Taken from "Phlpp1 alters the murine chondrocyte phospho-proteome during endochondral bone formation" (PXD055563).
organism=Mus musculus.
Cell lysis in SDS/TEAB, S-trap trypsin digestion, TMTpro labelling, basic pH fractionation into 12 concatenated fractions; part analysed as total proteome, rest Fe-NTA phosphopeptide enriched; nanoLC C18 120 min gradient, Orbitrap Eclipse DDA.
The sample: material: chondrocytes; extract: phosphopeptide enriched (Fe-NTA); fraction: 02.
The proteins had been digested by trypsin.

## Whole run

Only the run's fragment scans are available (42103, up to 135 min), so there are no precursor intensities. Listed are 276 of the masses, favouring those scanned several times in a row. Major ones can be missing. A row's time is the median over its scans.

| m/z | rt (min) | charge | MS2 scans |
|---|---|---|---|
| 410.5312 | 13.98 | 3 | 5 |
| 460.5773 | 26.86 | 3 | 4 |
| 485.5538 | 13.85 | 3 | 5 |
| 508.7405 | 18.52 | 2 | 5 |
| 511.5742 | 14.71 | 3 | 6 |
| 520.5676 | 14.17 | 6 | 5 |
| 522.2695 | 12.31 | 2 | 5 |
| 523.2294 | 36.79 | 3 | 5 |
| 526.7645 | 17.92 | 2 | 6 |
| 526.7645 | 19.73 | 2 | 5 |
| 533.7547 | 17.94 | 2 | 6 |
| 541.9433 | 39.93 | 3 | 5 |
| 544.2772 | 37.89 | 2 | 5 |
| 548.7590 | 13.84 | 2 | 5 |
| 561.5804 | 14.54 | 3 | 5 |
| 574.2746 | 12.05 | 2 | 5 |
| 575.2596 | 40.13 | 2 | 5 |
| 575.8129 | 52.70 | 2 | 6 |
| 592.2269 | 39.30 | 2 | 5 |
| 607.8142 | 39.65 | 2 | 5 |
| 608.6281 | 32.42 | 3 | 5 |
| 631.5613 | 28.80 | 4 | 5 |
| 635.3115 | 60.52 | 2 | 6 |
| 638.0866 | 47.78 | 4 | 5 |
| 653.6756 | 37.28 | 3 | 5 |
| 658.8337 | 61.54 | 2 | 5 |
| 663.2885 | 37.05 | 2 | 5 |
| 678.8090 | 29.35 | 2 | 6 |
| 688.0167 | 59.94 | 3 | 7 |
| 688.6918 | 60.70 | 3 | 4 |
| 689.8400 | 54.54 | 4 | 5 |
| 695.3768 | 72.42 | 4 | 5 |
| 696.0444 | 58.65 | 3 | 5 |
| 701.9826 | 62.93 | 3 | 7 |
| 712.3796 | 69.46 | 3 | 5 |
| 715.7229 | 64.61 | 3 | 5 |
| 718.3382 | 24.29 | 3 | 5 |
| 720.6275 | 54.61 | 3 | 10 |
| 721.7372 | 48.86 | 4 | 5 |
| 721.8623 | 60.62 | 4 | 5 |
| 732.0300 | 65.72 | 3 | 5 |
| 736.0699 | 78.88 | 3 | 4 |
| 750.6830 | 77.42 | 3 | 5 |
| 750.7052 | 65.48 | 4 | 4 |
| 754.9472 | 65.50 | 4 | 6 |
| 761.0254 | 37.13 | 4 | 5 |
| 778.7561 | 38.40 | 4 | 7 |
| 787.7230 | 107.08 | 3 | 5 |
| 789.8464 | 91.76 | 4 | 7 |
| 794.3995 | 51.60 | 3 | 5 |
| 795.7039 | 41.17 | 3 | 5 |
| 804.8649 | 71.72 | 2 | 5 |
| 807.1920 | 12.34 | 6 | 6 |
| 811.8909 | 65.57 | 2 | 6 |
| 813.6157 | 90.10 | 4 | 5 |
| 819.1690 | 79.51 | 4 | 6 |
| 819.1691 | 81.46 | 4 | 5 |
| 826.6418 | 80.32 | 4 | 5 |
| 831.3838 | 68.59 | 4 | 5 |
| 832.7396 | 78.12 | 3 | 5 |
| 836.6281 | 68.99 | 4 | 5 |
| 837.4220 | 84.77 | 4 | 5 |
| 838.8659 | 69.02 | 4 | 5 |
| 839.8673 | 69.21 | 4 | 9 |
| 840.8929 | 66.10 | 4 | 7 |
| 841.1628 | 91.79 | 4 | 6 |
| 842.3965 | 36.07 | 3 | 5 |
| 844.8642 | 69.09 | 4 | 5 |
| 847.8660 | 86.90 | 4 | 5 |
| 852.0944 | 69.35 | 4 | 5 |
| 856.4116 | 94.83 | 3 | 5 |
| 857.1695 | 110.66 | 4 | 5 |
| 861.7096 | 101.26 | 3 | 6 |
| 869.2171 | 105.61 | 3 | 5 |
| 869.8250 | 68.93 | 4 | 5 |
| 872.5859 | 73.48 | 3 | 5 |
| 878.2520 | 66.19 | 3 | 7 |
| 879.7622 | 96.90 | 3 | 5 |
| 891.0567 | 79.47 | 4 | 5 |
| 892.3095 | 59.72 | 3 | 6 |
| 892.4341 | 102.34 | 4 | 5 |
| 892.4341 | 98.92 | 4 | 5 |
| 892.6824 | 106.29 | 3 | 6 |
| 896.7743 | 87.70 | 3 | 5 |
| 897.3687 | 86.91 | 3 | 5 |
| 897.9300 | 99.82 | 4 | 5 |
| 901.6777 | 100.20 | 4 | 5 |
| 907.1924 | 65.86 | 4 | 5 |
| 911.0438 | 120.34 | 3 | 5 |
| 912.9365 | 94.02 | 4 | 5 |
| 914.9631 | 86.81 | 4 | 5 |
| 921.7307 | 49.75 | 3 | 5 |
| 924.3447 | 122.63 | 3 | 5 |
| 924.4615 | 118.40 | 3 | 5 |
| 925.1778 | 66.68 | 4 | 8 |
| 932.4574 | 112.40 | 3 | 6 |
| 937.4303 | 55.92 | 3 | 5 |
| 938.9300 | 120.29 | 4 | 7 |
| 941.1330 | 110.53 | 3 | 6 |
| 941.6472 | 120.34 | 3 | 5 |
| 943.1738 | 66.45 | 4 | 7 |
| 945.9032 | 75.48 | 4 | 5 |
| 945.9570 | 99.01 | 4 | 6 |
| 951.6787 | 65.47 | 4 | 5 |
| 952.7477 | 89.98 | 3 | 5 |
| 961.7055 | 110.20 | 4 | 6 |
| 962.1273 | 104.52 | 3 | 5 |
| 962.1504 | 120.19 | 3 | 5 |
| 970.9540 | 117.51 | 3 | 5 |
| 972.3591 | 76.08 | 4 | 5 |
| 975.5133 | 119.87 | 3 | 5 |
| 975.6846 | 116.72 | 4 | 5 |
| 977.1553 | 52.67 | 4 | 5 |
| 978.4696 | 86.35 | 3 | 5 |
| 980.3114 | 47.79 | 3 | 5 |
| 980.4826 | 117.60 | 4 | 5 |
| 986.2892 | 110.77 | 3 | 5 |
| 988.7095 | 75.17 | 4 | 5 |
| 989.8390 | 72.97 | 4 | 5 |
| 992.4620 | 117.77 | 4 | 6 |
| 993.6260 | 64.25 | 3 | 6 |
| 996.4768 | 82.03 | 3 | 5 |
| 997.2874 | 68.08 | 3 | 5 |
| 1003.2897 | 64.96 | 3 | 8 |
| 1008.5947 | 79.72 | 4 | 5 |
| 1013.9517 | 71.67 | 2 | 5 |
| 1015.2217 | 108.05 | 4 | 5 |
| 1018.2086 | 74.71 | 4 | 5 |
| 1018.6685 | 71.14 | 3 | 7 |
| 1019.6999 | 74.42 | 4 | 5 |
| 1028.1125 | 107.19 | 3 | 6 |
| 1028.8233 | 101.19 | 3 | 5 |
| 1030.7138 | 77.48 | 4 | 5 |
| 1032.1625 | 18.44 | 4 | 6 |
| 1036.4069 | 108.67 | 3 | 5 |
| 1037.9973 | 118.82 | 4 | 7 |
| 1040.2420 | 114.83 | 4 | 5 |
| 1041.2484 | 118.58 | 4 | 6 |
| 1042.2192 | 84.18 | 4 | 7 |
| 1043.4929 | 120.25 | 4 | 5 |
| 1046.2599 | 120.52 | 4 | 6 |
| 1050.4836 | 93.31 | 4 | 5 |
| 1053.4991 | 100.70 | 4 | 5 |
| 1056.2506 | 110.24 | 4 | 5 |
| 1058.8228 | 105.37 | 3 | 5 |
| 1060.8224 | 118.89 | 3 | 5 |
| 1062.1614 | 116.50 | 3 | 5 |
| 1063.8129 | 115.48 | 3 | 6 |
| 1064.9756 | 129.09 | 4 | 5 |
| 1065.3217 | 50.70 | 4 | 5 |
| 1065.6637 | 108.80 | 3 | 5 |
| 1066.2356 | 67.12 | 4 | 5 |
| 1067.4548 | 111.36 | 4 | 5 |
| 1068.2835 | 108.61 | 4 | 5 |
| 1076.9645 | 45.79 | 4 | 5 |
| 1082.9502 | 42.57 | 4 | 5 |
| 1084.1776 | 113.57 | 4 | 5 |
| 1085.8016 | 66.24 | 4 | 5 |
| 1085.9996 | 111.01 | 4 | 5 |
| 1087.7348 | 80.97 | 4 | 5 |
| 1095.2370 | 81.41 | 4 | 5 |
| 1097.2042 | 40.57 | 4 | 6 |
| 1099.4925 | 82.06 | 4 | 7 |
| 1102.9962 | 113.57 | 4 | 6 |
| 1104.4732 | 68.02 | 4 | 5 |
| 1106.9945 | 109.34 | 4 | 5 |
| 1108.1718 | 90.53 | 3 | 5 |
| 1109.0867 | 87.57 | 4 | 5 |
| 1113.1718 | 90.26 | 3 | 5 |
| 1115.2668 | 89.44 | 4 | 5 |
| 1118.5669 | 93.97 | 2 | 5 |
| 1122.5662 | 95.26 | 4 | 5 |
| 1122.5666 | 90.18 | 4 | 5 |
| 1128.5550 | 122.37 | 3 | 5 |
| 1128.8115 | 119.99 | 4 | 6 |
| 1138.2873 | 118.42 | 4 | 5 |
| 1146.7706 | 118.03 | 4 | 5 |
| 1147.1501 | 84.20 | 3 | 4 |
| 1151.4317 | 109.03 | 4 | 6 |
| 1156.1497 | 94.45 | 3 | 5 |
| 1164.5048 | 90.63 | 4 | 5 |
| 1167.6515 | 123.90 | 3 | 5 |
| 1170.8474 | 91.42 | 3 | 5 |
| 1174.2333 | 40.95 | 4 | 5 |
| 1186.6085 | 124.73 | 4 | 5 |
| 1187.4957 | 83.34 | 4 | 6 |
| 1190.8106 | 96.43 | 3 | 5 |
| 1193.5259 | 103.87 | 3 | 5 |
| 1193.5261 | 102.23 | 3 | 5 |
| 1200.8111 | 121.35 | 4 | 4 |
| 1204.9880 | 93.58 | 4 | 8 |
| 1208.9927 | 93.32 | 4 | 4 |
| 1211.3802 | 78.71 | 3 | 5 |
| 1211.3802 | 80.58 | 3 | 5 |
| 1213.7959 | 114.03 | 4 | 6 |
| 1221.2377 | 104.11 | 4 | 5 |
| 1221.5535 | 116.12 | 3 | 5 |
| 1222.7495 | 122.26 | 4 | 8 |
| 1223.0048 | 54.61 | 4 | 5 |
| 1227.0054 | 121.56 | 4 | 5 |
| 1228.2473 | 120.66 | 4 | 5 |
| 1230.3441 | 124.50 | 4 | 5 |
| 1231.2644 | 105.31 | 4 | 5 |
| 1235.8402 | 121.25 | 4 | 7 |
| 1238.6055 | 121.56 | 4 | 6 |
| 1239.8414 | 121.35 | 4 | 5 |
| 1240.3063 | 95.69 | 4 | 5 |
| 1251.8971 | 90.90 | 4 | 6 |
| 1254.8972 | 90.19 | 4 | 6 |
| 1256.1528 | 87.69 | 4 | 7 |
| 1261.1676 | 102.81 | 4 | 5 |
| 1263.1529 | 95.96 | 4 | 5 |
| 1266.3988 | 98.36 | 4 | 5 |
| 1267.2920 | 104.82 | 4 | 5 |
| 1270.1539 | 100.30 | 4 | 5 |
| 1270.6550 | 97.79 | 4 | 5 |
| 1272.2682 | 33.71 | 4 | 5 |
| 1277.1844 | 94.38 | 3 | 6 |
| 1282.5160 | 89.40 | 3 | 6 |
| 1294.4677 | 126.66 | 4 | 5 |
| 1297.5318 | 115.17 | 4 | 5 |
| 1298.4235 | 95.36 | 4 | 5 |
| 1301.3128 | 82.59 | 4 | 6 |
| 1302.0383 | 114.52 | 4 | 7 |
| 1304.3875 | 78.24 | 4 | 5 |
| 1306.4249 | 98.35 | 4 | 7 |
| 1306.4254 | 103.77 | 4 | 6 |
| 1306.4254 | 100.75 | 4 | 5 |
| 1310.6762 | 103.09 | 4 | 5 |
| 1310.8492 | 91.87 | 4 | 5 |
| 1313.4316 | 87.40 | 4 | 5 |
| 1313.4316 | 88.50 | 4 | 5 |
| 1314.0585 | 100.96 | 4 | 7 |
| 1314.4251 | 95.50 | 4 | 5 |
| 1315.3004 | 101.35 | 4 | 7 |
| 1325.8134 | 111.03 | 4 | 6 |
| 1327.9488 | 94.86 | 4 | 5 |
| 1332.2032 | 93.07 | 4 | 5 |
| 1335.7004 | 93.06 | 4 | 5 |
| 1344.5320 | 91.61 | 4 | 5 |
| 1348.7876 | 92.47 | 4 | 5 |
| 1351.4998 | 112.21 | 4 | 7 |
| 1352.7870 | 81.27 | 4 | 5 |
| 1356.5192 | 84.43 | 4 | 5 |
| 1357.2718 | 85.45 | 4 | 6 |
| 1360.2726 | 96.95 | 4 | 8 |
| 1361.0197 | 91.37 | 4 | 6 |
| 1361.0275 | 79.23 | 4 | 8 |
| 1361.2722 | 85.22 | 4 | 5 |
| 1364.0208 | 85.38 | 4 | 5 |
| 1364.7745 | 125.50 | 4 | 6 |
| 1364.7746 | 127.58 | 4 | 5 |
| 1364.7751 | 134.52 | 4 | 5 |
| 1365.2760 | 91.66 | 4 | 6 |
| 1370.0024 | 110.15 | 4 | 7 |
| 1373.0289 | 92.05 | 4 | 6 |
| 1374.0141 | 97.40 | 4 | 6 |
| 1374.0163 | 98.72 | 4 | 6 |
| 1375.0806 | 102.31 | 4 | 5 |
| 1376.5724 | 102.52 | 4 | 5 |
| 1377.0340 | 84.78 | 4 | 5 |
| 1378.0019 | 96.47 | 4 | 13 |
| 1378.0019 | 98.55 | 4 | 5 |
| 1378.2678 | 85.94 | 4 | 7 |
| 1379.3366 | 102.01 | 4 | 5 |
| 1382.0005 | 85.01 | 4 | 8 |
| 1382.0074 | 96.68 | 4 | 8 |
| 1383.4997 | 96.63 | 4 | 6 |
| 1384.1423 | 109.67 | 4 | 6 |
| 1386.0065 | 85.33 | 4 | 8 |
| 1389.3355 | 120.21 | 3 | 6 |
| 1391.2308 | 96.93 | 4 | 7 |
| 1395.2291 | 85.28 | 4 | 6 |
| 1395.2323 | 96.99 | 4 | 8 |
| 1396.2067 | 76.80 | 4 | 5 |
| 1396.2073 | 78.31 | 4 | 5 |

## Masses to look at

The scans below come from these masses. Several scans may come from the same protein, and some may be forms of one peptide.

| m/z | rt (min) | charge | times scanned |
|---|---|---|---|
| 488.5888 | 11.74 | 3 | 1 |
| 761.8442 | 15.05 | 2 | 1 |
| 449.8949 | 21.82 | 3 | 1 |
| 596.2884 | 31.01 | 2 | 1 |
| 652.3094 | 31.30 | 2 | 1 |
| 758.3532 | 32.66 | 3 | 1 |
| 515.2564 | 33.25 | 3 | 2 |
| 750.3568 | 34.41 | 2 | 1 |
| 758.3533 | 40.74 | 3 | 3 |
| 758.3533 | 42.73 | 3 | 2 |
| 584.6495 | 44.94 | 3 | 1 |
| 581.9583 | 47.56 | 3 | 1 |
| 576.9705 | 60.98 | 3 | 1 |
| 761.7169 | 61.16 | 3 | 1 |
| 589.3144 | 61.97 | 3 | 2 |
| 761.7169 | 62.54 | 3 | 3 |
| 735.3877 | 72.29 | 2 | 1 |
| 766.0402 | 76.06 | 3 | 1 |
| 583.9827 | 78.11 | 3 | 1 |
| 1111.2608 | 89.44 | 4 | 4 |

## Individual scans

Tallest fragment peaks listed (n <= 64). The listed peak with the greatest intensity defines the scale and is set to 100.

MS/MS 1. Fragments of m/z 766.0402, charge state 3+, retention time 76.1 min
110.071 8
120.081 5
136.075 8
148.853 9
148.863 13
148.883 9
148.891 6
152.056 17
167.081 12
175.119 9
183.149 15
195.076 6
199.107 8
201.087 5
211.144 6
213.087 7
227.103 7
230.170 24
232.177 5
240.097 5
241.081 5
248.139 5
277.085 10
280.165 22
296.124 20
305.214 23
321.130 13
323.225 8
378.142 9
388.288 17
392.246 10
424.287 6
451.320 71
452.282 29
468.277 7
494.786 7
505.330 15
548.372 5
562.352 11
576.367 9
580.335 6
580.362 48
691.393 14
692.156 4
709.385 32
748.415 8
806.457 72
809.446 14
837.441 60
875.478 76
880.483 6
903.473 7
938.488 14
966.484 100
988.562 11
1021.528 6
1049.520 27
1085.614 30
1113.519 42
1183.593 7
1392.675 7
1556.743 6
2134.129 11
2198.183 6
Sequence: [TMTpro]-FQEGAEM[Oxidation]PLS[Phospho]PEEK[TMTpro], probability 0.99
Labelled peaks: y1 (451.32), y2 (580.36), y4 (806.46), y7 (1183.59), b1 (452.28), b2 (580.34), b3 (709.39), b5 (837.44), b6 (966.48), b7 (1113.52), y2-H2O (562.35), y3-H2O (691.39), y5-H3PO4 (875.48), y6-H3PO4 (988.56), y6-H3PO4++ (494.79), y7-H3PO4 (1085.61), b7-CH4SO (1049.52), b10-H3PO4 (1392.68), a1 (424.29), a5 (809.45), a6 (938.49), int(PL-CO) (183.15), int(PE-CO) (199.11), int(AE) (201.09), int(PL) (211.14), int(PE) (227.10), int(EM[Oxidation]) (277.09), int(PLS[Phospho]) (378.14), immonium F (120.08), tag ion (305.21)

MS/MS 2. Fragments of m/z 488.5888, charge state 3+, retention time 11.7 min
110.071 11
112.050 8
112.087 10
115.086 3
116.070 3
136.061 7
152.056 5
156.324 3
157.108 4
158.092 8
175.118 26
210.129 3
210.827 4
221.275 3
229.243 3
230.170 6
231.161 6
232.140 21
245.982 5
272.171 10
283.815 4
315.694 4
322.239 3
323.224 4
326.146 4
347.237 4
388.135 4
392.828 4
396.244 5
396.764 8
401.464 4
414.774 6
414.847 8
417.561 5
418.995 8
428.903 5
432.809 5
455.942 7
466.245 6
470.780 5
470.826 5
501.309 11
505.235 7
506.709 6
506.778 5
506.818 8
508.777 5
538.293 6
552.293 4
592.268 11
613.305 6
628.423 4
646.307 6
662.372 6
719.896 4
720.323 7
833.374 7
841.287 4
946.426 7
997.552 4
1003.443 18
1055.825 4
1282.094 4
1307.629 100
Sequence: no peptide assigned

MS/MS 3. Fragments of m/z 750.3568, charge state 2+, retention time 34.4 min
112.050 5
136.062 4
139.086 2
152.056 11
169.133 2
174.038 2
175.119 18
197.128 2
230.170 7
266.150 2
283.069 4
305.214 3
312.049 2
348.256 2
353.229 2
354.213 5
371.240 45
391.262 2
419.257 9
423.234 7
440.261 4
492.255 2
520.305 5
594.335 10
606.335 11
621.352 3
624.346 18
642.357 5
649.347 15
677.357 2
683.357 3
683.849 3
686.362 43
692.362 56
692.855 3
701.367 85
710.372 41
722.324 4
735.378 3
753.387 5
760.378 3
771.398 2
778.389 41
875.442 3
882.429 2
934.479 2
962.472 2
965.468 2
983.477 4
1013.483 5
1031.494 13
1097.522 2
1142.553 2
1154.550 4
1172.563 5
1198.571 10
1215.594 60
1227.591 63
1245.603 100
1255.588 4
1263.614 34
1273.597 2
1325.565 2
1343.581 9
Sequence: [TMTpro]-NTEEPSS[Phospho]PVR, probability 0.99
Labelled peaks: y1 (175.12), y3 (371.24), y6 (722.32), b1 (419.26), b2 (520.31), b3 (649.35), b4 (778.39), b5 (875.44), b6 (962.47), y3-H2O (353.23), y3-NH3 (354.21), y4-H3PO4 (440.26), y6-H3PO4 (624.35), y7-H3PO4 (753.39), y8-H3PO4 (882.43), y9-H3PO4 (983.48), b4-H2O (760.38), b7-H3PO4 (1031.49), a1 (391.26), a3 (621.35), a6 (934.48), precursor-H3PO4++ (701.37), tag ion (305.21)

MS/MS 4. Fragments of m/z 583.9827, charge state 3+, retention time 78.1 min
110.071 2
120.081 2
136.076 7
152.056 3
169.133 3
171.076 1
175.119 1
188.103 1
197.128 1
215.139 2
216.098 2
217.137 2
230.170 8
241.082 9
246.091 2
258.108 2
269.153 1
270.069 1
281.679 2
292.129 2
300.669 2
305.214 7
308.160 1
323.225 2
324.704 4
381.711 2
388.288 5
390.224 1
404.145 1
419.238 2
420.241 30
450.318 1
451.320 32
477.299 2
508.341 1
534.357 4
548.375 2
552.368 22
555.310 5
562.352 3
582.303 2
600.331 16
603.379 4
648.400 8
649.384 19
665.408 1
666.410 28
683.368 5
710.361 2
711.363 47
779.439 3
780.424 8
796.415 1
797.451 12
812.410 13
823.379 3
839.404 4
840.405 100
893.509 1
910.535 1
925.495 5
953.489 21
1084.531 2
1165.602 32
Sequence: [TMTpro]-DYQELMNTK[TMTpro], probability 0.99
Labelled peaks: y1 (451.32), y2 (552.37), y3 (666.41), y4 (797.45), y5 (910.54), b1 (420.24), b3 (711.36), b4 (840.41), b5 (953.49), b6 (1084.53), y2-H2O (534.36), y3-H2O (648.40), y3-NH3 (649.38), y3-H2O++ (324.70), y4-H2O (779.44), y4-NH3 (780.42), y4-H2O++ (390.22), y5-NH3 (893.51), b4-NH3 (823.38), a2 (555.31), a3 (683.37), a4 (812.41), a5 (925.50), int(NT-CO) (188.10), int(NT) (216.10), int(MN) (246.09), int(QE) (258.11), int(YQ) (292.13), immonium Y (136.08), tag ion (305.21)

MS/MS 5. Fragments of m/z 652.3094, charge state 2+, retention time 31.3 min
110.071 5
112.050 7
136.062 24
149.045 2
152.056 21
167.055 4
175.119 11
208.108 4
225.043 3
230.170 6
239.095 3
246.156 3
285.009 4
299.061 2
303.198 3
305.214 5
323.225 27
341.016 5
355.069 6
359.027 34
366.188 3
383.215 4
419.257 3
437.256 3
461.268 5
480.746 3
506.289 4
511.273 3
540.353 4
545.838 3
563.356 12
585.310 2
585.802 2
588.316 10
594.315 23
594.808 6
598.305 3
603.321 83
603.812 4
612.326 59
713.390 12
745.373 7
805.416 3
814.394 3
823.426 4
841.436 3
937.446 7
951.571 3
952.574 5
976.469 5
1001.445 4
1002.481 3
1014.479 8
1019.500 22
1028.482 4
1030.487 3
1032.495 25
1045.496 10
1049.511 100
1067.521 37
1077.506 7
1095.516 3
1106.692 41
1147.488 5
Sequence: [TMTpro]-S[Phospho]SFSQHAR, probability 0.70 / [TMTpro]-SS[Phospho]FSQHAR, probability 0.25
Localization is not certain.
Labelled peaks for the first candidate: y1 (175.12), y2 (246.16), y3 (383.22), y4 (511.27), y5 (598.31), y6 (745.37), y3-NH3 (366.19), y7-H2O (814.39), b2-H3PO4 (461.27), b5-H3PO4 (823.43), b6-H3PO4++ (480.75), precursor-H3PO4++ (603.32), immonium H (110.07), tag ion (305.21)

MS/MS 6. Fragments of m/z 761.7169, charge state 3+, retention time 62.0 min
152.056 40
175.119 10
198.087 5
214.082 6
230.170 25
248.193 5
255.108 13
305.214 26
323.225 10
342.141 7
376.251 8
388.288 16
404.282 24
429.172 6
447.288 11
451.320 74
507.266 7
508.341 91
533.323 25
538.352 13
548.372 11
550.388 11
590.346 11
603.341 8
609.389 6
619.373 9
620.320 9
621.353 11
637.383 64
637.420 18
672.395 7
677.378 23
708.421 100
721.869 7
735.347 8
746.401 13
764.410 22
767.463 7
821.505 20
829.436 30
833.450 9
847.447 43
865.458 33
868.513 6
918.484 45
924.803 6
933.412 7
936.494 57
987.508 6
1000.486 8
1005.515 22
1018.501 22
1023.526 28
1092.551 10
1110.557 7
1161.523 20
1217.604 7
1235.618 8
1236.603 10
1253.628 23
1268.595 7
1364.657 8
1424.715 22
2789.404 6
Sequence: [TMTpro]-VEGSSTASSGS[Phospho]QLAEGK[TMTpro], probability 0.95
Labelled peaks: y1 (451.32), y2 (508.34), y3 (637.38), y4 (708.42), y5 (821.51), b1 (404.28), b2 (533.32), b3 (590.35), b4 (677.38), b5 (764.41), b6 (865.46), b7 (936.49), b8 (1023.53), b9 (1110.56), y3-H2O (619.37), b5-H2O (746.40), b6-H2O (847.45), b7-H2O (918.48), b8-H2O (1005.52), b9-H2O (1092.55), b11-H3PO4 (1236.60), b12-H3PO4 (1364.66), tag ion (305.21)

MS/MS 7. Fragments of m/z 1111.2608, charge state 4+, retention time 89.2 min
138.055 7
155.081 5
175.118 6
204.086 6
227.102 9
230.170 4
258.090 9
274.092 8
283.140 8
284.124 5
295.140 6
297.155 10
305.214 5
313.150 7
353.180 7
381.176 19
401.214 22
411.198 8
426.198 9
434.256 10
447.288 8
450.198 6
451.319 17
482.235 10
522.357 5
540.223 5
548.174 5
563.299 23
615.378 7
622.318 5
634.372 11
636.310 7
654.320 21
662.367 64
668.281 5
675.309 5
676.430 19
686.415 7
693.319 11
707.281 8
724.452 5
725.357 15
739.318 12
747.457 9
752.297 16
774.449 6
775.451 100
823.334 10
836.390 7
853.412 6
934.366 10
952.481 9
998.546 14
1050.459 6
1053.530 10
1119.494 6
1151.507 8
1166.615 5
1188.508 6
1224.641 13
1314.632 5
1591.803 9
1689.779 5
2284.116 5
Sequence: [TMTpro]-EEVIPGS[Phospho]PEPC[Carbamidomethyl]PGQQAPGPEPSQPAQELTVQAPSS[Phospho]PER, probability 0.75 / [TMTpro]-EEVIPGS[Phospho]PEPC[Carbamidomethyl]PGQQAPGPEPSQPAQELTVQAPS[Phospho]SPER, probability 0.15
Localization is not certain.
Labelled peaks for the first candidate: y1 (175.12), y3 (401.21), y6 (752.30), y7 (823.33), y9 (1050.46), y10 (1151.51), y15 (1689.78), b1 (434.26), b2 (563.30), b3 (662.37), b4 (775.45), y6-H3PO4 (654.32), y7-H3PO4 (725.36), y8-H3PO4 (853.41), y8-NH3 (934.37), y9-H3PO4 (952.48), y10-H3PO4 (1053.53), y11-H3PO4 (1166.62), y15-H3PO4 (1591.80), y15-H2O++ (836.39), y22-H3PO4 (2284.12), b7-H3PO4 (998.55), b9-H3PO4 (1224.64), a3 (634.37), a4 (747.46), int(PG) (155.08), int(PE) (227.10), int(PC[Carbamidomethyl]) (258.09), int(PGQ) (283.14), int(GPE) (284.12), int(PSQ-H2O) (295.14), int(QAP) (297.16), int(PSQ) (313.15), int(PGPE) (381.18), int(PGQQ) (411.20), int(PAQE) (426.20), int(PGQQA) (482.24), int(PC[Carbamidomethyl]PGQ) (540.22), int(PGS[Phospho]PE) (548.17), int(PC[Carbamidomethyl]PGQQ) (668.28), tag ion (305.21)

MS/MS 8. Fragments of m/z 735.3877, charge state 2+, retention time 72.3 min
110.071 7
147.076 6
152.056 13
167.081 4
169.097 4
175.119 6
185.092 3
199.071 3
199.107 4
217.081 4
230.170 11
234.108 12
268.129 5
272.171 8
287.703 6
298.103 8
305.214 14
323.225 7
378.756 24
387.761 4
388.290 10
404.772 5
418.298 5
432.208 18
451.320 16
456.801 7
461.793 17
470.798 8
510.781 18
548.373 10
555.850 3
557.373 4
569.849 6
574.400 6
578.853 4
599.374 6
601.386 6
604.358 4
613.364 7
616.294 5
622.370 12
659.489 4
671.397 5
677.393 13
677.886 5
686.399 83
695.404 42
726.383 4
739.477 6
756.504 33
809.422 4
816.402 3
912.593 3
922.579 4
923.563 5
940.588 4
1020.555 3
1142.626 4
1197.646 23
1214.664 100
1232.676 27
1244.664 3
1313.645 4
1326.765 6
Sequence: [TMTpro]-LRLS[Phospho]PSPTSQ, probability 0.98
Labelled peaks: y1 (147.08), y2 (234.11), y4 (432.21), y6 (616.29), b1 (418.30), b2 (574.40), y2-NH3 (217.08), b2-NH3 (557.37), b4-H3PO4 (756.50), b6-H3PO4 (940.59), b6-H2O (1020.56), b6-H3PO4++ (470.80), b6-H2O++ (510.78), b8-H3PO4++ (569.85), b9-H3PO4++ (613.36), a3 (659.49), precursor-H3PO4++ (686.40), precursor-H2O++ (726.38), tag ion (305.21)

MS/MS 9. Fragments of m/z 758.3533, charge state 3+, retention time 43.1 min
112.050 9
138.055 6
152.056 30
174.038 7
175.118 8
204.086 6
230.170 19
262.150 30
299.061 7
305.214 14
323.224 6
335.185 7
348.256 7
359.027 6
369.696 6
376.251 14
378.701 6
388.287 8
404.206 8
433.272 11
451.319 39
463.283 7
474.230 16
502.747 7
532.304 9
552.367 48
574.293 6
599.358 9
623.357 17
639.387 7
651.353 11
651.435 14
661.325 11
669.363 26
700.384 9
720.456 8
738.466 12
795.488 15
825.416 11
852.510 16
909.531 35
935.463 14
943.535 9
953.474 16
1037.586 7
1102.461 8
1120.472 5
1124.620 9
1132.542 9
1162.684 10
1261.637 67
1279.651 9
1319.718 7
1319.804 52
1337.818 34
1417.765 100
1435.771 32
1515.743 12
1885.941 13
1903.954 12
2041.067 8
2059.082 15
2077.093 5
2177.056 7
Sequence: [TMTpro]-ASS[Phospho]HSS[Phospho]QSQGGGSVTK[TMTpro], probability 0.75 / [TMTpro]-ASS[Phospho]HS[Phospho]SQSQGGGSVTK[TMTpro], probability 0.15 / [TMTpro]-ASS[Phospho]HSSQS[Phospho]QGGGSVTK[TMTpro], probability 0.05
Localization is not certain.
Labelled peaks for the first candidate: y1 (451.32), y2 (552.37), y3 (651.44), y4 (738.47), y5 (795.49), y6 (852.51), y7 (909.53), y8 (1037.59), y9 (1124.62), b1 (376.25), b2 (463.28), y4-H2O (720.46), b3-H3PO4 (532.30), b4-H3PO4 (669.36), b4-H3PO4++ (335.19), b5-H3PO4++ (378.70), a1 (348.26), tag ion (305.21)

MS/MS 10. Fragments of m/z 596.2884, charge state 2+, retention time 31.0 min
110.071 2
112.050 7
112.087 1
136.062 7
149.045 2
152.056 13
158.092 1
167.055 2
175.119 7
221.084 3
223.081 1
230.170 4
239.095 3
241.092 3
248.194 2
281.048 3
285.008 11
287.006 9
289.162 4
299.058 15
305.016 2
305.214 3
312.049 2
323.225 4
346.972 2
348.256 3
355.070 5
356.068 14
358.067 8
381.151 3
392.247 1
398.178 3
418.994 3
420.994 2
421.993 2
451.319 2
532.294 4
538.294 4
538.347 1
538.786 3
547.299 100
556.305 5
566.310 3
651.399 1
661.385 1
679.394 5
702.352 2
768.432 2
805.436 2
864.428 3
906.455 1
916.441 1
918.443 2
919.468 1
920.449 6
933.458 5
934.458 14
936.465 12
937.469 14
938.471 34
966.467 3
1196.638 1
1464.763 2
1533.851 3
Sequence: [TMTpro]-SSSLGS[Phospho]NR, probability 0.99
Labelled peaks: y1 (175.12), y2 (289.16), b1 (392.25), b3 (566.31), b4 (679.39), y1-NH3 (158.09), y7-H3PO4 (702.35), b4-H2O (661.39), b6-H3PO4 (805.44), a4 (651.40), precursor-H3PO4++ (547.30), immonium R-NH3 (112.09), tag ion (305.21)

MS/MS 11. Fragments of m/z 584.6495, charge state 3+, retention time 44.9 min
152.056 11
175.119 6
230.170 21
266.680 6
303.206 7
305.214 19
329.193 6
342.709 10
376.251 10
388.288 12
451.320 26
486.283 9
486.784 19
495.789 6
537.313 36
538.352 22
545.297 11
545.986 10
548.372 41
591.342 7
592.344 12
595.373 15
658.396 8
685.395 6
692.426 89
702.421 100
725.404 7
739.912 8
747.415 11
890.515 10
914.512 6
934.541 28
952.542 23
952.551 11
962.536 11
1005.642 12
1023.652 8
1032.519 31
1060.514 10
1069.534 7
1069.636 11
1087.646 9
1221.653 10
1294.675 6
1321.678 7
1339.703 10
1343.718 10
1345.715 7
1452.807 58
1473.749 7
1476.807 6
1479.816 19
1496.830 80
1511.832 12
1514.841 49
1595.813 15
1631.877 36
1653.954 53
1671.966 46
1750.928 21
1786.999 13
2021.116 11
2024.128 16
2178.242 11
Sequence: [TMTpro]-ARTS[Phospho]PYPGSK[TMTpro], probability 0.90 / [TMTpro]-ART[Phospho]SPYPGSK[TMTpro], probability 0.05
Localization is not certain.
Labelled peaks for the first candidate: y1 (451.32), y2 (538.35), y3 (595.37), y4 (692.43), y6 (952.54), b1 (376.25), b2++ (266.68), b6 (1060.51), b4-H3PO4 (702.42), b6-H3PO4 (962.54), a6 (1032.52), tag ion (305.21)

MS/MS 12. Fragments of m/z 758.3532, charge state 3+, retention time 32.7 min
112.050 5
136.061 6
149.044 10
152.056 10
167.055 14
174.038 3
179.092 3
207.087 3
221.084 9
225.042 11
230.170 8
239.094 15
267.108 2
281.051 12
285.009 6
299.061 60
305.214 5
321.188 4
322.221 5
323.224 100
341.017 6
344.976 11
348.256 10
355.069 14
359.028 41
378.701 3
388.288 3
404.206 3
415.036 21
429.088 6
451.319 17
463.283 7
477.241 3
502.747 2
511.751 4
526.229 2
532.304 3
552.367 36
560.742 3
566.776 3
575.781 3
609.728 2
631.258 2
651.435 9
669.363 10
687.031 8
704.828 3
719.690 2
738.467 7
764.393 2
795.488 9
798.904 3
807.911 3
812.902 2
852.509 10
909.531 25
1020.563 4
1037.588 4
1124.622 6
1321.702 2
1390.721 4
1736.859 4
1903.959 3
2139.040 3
Sequence: [TMTpro]-ASS[Phospho]HSS[Phospho]QSQGGGSVTK[TMTpro], probability 0.55 / [TMTpro]-ASSHS[Phospho]S[Phospho]QSQGGGSVTK[TMTpro], probability 0.35
Localization is not certain.
Labelled peaks for the first candidate: y1 (451.32), y2 (552.37), y3 (651.44), y4 (738.47), y5 (795.49), y6 (852.51), y7 (909.53), y8 (1037.59), y9 (1124.62), b2 (463.28), y8-NH3 (1020.56), y11-H3PO4 (1321.70), b3-H3PO4 (532.30), b4-H3PO4 (669.36), b5-H3PO4++ (378.70), b7-H3PO4++ (526.23), b8-H2O++ (609.73), a1 (348.26), tag ion (305.21)

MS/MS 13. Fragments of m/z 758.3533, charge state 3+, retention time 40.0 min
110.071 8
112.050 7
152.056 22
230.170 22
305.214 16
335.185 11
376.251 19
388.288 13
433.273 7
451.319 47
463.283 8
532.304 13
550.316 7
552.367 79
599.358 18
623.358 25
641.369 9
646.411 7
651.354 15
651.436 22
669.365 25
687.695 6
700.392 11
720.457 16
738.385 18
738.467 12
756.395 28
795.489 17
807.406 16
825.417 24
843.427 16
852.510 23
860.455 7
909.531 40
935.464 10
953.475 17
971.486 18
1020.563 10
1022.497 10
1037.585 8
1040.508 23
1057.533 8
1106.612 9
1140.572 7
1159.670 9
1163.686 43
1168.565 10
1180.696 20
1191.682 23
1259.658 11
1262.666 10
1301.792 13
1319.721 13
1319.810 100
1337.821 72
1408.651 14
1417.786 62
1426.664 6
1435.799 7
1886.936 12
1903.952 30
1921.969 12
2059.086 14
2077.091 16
Sequence: [TMTpro]-ASS[Phospho]HSSQS[Phospho]QGGGSVTK[TMTpro], probability 0.50 / [TMTpro]-ASSHS[Phospho]SQS[Phospho]QGGGSVTK[TMTpro], probability 0.40 / [TMTpro]-ASSHSS[Phospho]QS[Phospho]QGGGSVTK[TMTpro], probability 0.10
Localization is not certain.
Labelled peaks for the first candidate: y1 (451.32), y2 (552.37), y3 (651.44), y4 (738.47), y5 (795.49), y6 (852.51), y7 (909.53), y8 (1037.59), b1 (376.25), b2 (463.28), y4-H2O (720.46), y8-NH3 (1020.56), y9-H3PO4 (1106.61), b3-H3PO4 (532.30), b4-H3PO4 (669.37), b4-H3PO4++ (335.19), b5-H3PO4 (756.40), b6-H3PO4 (843.43), b7-H3PO4 (971.49), immonium H (110.07), tag ion (305.21)

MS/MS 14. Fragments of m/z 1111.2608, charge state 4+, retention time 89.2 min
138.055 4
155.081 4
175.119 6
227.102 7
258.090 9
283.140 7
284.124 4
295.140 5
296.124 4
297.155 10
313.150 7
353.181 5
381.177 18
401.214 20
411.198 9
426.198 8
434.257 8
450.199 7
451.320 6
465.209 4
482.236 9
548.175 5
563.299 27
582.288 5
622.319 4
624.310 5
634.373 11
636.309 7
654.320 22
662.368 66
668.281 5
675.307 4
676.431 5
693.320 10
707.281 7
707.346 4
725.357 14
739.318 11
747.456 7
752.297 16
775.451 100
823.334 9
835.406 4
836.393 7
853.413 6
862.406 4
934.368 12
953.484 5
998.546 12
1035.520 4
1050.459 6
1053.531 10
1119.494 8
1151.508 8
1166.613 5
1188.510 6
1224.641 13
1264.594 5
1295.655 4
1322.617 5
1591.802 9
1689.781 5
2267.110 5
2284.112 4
Sequence: [TMTpro]-EEVIPGS[Phospho]PEPC[Carbamidomethyl]PGQQAPGPEPSQPAQELTVQAPSS[Phospho]PER, probability 0.75 / [TMTpro]-EEVIPGS[Phospho]PEPC[Carbamidomethyl]PGQQAPGPEPSQPAQELTVQAPS[Phospho]SPER, probability 0.15
Localization is not certain.
Labelled peaks for the first candidate: y1 (175.12), y3 (401.21), y6 (752.30), y7 (823.33), y9 (1050.46), y10 (1151.51), y11 (1264.59), y15 (1689.78), b1 (434.26), b2 (563.30), b3 (662.37), b4 (775.45), b9 (1322.62), y6-H3PO4 (654.32), y7-H3PO4 (725.36), y8-H3PO4 (853.41), y8-NH3 (934.37), y10-H3PO4 (1053.53), y11-H3PO4 (1166.61), y12-H3PO4 (1295.66), y15-H3PO4 (1591.80), y15-H2O++ (836.39), y22-H3PO4 (2284.11), b7-H3PO4 (998.55), b9-H3PO4 (1224.64), a3 (634.37), a4 (747.46), int(PG) (155.08), int(PE) (227.10), int(PC[Carbamidomethyl]) (258.09), int(PGQ) (283.14), int(GPE) (284.12), int(PSQ-H2O) (295.14), int(QAP) (297.16), int(PSQ) (313.15), int(PGPE) (381.18), int(PGQQ) (411.20), int(PAQE) (426.20), int(PGQQA) (482.24), int(PGS[Phospho]PE) (548.18), int(PC[Carbamidomethyl]PGQQ) (668.28)

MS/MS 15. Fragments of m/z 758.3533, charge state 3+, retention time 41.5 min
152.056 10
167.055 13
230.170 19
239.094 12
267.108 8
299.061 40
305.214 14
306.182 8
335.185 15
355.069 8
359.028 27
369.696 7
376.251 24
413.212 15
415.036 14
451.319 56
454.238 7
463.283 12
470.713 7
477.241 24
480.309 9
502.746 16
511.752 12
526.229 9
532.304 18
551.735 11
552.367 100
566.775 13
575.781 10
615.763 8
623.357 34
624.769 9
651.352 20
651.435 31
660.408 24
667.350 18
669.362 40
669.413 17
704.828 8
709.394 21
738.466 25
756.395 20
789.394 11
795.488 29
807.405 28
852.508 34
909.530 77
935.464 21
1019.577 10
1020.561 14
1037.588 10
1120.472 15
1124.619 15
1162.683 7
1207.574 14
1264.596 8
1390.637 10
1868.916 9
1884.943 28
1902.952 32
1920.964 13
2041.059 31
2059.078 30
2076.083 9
Sequence: [TMTpro]-ASS[Phospho]HSS[Phospho]QSQGGGSVTK[TMTpro], probability 0.90 / [TMTpro]-ASS[Phospho]HS[Phospho]SQSQGGGSVTK[TMTpro], probability 0.05
Localization is not certain.
Labelled peaks for the first candidate: y1 (451.32), y2 (552.37), y3 (651.44), y4 (738.47), y5 (795.49), y6 (852.51), y7 (909.53), y8 (1037.59), y9 (1124.62), b1 (376.25), b2 (463.28), y8-H2O (1019.58), y8-NH3 (1020.56), b3-H3PO4 (532.30), b4-H3PO4 (669.36), b4-H3PO4++ (335.19), b5-H3PO4 (756.40), b7-H3PO4++ (526.23), tag ion (305.21)

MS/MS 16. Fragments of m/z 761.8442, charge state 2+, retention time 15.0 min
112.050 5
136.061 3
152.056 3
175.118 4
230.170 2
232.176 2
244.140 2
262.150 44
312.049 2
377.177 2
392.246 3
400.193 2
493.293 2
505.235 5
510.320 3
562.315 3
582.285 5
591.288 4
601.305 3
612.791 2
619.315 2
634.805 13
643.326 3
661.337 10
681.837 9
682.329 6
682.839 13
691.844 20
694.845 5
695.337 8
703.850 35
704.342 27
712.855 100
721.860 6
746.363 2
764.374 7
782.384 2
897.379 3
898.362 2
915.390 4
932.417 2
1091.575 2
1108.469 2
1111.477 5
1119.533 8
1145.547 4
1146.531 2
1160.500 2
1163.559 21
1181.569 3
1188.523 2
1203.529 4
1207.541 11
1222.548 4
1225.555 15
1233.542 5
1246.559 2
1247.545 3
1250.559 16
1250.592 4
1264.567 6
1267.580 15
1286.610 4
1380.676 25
Sequence: [TMTpro]-STS[Phospho]SDRQDSR, probability 0.50 / [TMTpro]-STSS[Phospho]DRQDSR, probability 0.50
Localization is not certain.
Labelled peaks for the first candidate: y1 (175.12), y2 (262.15), y3 (377.18), y4 (505.24), y5 (661.34), b1 (392.25), b2 (493.29), y2-H2O (244.14), y5-H2O (643.33), y8-H3PO4 (932.42), b3-H3PO4 (562.32), b5-H3PO4 (764.37), b8-H3PO4 (1163.56), b8-H3PO4++ (582.29), b9-H3PO4 (1250.59), precursor-H3PO4++ (712.86), int(DRQ) (400.19)

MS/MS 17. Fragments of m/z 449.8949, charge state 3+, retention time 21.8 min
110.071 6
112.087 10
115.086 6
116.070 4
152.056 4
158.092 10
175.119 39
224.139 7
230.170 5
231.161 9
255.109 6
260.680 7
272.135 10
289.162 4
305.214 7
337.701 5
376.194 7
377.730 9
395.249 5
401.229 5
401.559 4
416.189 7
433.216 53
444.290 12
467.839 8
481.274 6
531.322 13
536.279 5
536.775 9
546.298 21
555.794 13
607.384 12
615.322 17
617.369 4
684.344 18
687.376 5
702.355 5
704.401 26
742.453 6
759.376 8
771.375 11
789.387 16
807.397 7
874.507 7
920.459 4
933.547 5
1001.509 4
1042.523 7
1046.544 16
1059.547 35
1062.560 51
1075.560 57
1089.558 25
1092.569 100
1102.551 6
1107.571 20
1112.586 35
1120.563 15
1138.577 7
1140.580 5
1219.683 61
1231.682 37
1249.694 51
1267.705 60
Sequence: [TMTpro]-RSSS[Phospho]LGSNR, probability 0.90 / [TMTpro]-RSS[Phospho]SLGSNR, probability 0.10
Localization is not certain.
Labelled peaks for the first candidate: y1 (175.12), y2 (289.16), y3 (376.19), y4 (433.22), y5 (546.30), b1++ (231.16), y1-NH3 (158.09), y2-NH3 (272.14), y4-NH3 (416.19), y6-H3PO4 (615.32), y7-H3PO4 (702.36), y8-H3PO4 (789.39), b2-NH3 (531.32), b3-H2O (617.37), b4-H3PO4 (704.40), b6-H3PO4 (874.51), b7-H3PO4++ (481.27), a3 (607.38), immonium R-NH3 (112.09), tag ion (305.21)

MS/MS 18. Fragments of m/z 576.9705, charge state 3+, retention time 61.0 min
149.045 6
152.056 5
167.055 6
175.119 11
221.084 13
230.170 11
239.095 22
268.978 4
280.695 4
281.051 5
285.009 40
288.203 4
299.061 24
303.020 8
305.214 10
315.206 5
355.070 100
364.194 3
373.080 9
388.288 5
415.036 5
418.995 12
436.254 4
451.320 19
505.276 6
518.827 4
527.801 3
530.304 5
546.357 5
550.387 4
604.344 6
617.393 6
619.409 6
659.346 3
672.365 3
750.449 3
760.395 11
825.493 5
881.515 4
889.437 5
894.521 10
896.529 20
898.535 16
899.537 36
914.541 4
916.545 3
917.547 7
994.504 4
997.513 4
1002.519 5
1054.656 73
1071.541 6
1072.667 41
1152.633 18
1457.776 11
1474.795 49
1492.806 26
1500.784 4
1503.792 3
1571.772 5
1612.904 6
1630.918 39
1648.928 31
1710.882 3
Sequence: [TMTpro]-VRS[Phospho]LETENAGLR, probability 0.90
Labelled peaks: y1 (175.12), y2 (288.20), y5 (530.30), y6 (659.35), y7 (760.40), y8 (889.44), y9 (1002.52), b2++ (280.70), b3++ (364.19), y10-H3PO4 (1071.54), b3-H3PO4++ (315.21), b10-H3PO4++ (672.37), tag ion (305.21)

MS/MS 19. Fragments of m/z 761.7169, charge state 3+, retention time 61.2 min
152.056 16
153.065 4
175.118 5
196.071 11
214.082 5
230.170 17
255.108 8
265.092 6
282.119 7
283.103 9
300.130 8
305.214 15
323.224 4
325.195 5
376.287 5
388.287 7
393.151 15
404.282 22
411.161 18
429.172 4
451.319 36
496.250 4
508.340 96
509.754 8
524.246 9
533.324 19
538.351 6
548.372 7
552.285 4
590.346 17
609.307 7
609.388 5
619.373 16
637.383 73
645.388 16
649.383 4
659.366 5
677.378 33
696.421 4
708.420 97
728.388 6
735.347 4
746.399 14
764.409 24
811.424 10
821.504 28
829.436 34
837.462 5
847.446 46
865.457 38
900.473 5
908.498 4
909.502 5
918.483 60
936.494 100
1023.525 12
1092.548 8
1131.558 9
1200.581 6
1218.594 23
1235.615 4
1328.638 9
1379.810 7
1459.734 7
Same precursor as scan 6. A modification may sit on another residue here, which would move the fragments between the two sites. The peaks in common include scan 6's b6, b7, b8, y1, y2, y3, y4 and y5.
Sequence: [TMTpro]-VEGSSTASS[Phospho]GSQLAEGK[TMTpro], probability 0.55 / [TMTpro]-VEGSSTASSGS[Phospho]QLAEGK[TMTpro], probability 0.40
Localization is not certain.
Labelled peaks for the first candidate: y1 (451.32), y2 (508.34), y3 (637.38), y4 (708.42), y5 (821.50), b1 (404.28), b2 (533.32), b3 (590.35), b4 (677.38), b5 (764.41), b6 (865.46), b7 (936.49), b8 (1023.53), y3-H2O (619.37), b4-H2O (659.37), b5-H2O (746.40), b6-H2O (847.45), b7-H2O (918.48), b9-H3PO4 (1092.55), a1 (376.29), a4 (649.38), a6 (837.46), a7 (908.50), tag ion (305.21), a7 isotope (909.50)

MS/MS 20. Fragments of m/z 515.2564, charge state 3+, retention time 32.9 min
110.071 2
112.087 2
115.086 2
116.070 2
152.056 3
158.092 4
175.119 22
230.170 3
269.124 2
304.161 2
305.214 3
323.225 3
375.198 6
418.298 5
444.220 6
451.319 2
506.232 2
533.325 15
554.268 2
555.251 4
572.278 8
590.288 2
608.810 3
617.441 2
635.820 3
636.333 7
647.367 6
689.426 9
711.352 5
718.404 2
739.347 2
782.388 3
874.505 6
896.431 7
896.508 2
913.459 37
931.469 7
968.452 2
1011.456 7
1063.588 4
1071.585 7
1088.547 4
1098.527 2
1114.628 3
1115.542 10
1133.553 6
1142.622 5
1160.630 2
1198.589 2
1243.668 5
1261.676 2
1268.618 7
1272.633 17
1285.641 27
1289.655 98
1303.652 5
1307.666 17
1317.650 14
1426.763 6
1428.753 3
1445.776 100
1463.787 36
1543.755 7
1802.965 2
Sequence: [TMTpro]-LDNARQS[Phospho]AER, probability 0.99
Labelled peaks: y1 (175.12), y2 (304.16), y3 (375.20), b1 (418.30), b2 (533.33), b3 (647.37), b4 (718.40), b5 (874.51), y1-NH3 (158.09), y4-H3PO4 (444.22), y5-H3PO4 (572.28), y8-H3PO4 (913.46), b7-H3PO4 (1071.59), b8-H3PO4 (1142.62), b9-H3PO4++ (636.33), precursor (1543.76), immonium R-NH3 (112.09), tag ion (305.21)

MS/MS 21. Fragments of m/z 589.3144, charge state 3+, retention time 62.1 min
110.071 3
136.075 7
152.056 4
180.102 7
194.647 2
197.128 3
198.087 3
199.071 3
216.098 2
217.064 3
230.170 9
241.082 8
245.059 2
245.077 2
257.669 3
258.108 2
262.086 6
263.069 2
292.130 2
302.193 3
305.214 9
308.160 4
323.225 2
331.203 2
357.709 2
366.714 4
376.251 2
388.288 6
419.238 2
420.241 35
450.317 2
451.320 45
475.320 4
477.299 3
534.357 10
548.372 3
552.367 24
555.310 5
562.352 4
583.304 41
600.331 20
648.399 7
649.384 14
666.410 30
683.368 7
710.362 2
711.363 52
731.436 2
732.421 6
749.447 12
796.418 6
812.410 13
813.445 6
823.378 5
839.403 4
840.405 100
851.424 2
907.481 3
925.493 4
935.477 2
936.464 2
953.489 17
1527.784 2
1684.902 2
Against scan 4, this peptide measures about 16.00 Da heavier. The peaks in common include that scan's b1, b3, b4, b5, y1, y2 and y3. Shifted by that mass: that scan's y4 to 813.45.
Sequence: [TMTpro]-DYQELM[Oxidation]NTK[TMTpro], probability 0.99
Labelled peaks: y1 (451.32), y2 (552.37), y3 (666.41), y4 (813.45), b1 (420.24), b2 (583.30), b3 (711.36), b4 (840.41), b5 (953.49), y2-H2O (534.36), y3-H2O (648.40), y3-NH3 (649.38), y4-CH4SO (749.45), y4-NH3 (796.42), b4-NH3 (823.38), b5-H2O (935.48), b5-NH3 (936.46), a2 (555.31), a3 (683.37), a4 (812.41), a5 (925.49), int(NT-H2O) (198.09), int(NT) (216.10), int(QE) (258.11), int(M[Oxidation]N) (262.09), int(YQ) (292.13), immonium Y (136.08), tag ion (305.21)

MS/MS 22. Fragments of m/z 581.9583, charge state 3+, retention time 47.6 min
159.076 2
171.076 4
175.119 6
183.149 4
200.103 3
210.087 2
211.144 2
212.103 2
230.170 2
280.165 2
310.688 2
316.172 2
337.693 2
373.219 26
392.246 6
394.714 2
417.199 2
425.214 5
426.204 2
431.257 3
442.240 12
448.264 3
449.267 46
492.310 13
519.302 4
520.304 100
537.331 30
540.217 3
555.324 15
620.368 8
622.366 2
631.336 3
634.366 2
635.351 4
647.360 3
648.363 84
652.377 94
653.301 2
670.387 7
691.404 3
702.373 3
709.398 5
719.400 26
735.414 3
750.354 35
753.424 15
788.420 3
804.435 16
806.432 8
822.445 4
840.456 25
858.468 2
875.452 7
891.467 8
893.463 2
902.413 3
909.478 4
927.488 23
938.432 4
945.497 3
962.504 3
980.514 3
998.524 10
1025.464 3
Sequence: [TMTpro]-SGAQASSTPLS[Phospho]PTR, probability 0.98
Labelled peaks: y1 (175.12), y3 (373.22), y4 (540.22), y5 (653.30), y6 (750.35), y7++ (426.20), y8 (938.43), y9 (1025.46), b1 (392.25), b2 (449.27), b3 (520.30), b4 (648.36), b5 (719.40), b6 (806.43), b7 (893.46), y4-H3PO4 (442.24), y5-H3PO4 (555.32), y6-H3PO4 (652.38), y7-H3PO4 (753.42), y7-H2O++ (417.20), y8-H3PO4 (840.46), y9-H3PO4 (927.49), y10-H3PO4 (998.52), b2-H2O (431.26), b4-NH3 (631.34), b5-NH3 (702.37), b6-H2O (788.42), b7-H2O (875.45), a3 (492.31), a4 (620.37), a5 (691.40), int(AS) (159.08), int(PL-CO) (183.15), int(AQ) (200.10), int(PL) (211.14)

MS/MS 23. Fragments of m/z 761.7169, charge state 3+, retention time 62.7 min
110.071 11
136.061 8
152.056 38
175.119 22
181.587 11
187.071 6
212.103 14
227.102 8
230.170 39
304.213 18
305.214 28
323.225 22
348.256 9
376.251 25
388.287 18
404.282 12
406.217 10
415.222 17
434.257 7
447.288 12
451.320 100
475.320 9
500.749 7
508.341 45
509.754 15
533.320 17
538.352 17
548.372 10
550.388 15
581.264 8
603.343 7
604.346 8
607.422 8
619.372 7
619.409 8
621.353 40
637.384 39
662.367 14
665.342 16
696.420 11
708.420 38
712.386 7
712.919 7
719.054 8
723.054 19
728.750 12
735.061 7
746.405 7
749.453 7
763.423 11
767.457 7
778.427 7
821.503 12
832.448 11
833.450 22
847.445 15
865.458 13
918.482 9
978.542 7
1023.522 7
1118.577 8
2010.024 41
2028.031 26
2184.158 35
The same precursor as scan 6. A modification may sit on another residue here, which would move the fragments between the two sites. Recurring here: scan 6's b2, b6, b8, y1, y2, y3, y4 and y5.
Sequence: [TMTpro]-VEGSSTASS[Phospho]GSQLAEGK[TMTpro], probability 0.55 / [TMTpro]-VEGSSTASSGS[Phospho]QLAEGK[TMTpro], probability 0.35 / [TMTpro]-VEGSSTAS[Phospho]SGSQLAEGK[TMTpro], probability 0.05
Localization is not certain.
Labelled peaks for the first candidate: y1 (451.32), y2 (508.34), y3 (637.38), y4 (708.42), y5 (821.50), b1 (404.28), b2 (533.32), b6 (865.46), b8 (1023.52), y3-H2O (619.37), b5-H2O (746.41), b6-H2O (847.45), b7-H2O (918.48), tag ion (305.21)

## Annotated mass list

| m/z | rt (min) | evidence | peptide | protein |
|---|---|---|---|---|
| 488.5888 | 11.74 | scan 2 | unlabelled | - |
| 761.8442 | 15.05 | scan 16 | [TMTpro]-STS[Phospho]SDRQDSR (site uncertain) | Zc3h13 |
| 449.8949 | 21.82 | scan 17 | [TMTpro]-RSSS[Phospho]LGSNR (site uncertain) | Zc3h13 |
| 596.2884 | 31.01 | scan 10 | [TMTpro]-SSSLGS[Phospho]NR | Zc3h13 |
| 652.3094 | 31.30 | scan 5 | [TMTpro]-S[Phospho]SFSQHAR (site uncertain) | Lmna |
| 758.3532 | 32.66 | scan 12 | [TMTpro]-ASS[Phospho]HSS[Phospho]QSQGGGSVTK[TMTpro] (site uncertain) | Lmna |
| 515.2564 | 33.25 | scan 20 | [TMTpro]-LDNARQS[Phospho]AER | Lmna |
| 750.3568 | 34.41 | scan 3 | [TMTpro]-NTEEPSS[Phospho]PVR | Zc3h13 |
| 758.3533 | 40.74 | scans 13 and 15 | [TMTpro]-ASS[Phospho]HSS[Phospho]QSQGGGSVTK[TMTpro] (site uncertain) | Lmna |
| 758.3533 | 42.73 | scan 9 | [TMTpro]-ASS[Phospho]HSS[Phospho]QSQGGGSVTK[TMTpro] (site uncertain) | Lmna |
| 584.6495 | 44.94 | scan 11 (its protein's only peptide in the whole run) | [TMTpro]-ARTS[Phospho]PYPGSK[TMTpro] (site uncertain) | Nudt9 (rests on one peptide) |
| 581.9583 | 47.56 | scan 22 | [TMTpro]-SGAQASSTPLS[Phospho]PTR | Lmna |
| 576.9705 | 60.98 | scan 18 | [TMTpro]-VRS[Phospho]LETENAGLR | Lmna |
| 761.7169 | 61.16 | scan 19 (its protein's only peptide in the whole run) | [TMTpro]-VEGSSTASS[Phospho]GSQLAEGK[TMTpro] (site uncertain) | FAM120A (rests on one peptide) |
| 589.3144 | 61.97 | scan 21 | [TMTpro]-DYQELM[Oxidation]NTK[TMTpro] | KRT1 of Homo sapiens (or a close relative), a contaminant |
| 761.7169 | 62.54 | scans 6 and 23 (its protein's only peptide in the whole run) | [TMTpro]-VEGSSTASSGS[Phospho]QLAEGK[TMTpro] | FAM120A (rests on one peptide) |
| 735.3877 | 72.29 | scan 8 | [TMTpro]-LRLS[Phospho]PSPTSQ | Lmna |
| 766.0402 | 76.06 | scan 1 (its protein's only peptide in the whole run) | [TMTpro]-FQEGAEM[Oxidation]PLS[Phospho]PEEK[TMTpro] | Znf768 (rests on one peptide) |
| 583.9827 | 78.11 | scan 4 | [TMTpro]-DYQELMNTK[TMTpro] | KRT1 of Homo sapiens (or a close relative), a contaminant |
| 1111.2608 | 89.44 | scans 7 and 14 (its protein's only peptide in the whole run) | [TMTpro]-EEVIPGS[Phospho]PEPC[Carbamidomethyl]PGQQAPGPEPSQPAQELTVQAPSS[Phospho]PER (site uncertain) | Ccdc86 (rests on one peptide) |

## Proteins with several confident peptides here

- Scans 3, 10, 16 and 17: 4 peptides of Zinc finger CCCH domain-containing protein 13 (Zc3h13, E9Q784). These scans cover residues 104-113, 1253-1261 and 1327-1336 of its 1729 residues.
- Scans 5, 8, 9, 12, 13, 15, 18, 20 and 22: 6 peptides of Prelamin-A/C (Lmna, P48678). These scans cover residues 12-25, 49-60, 271-280, 387-396, 402-417 and 428-435 of its 665 residues.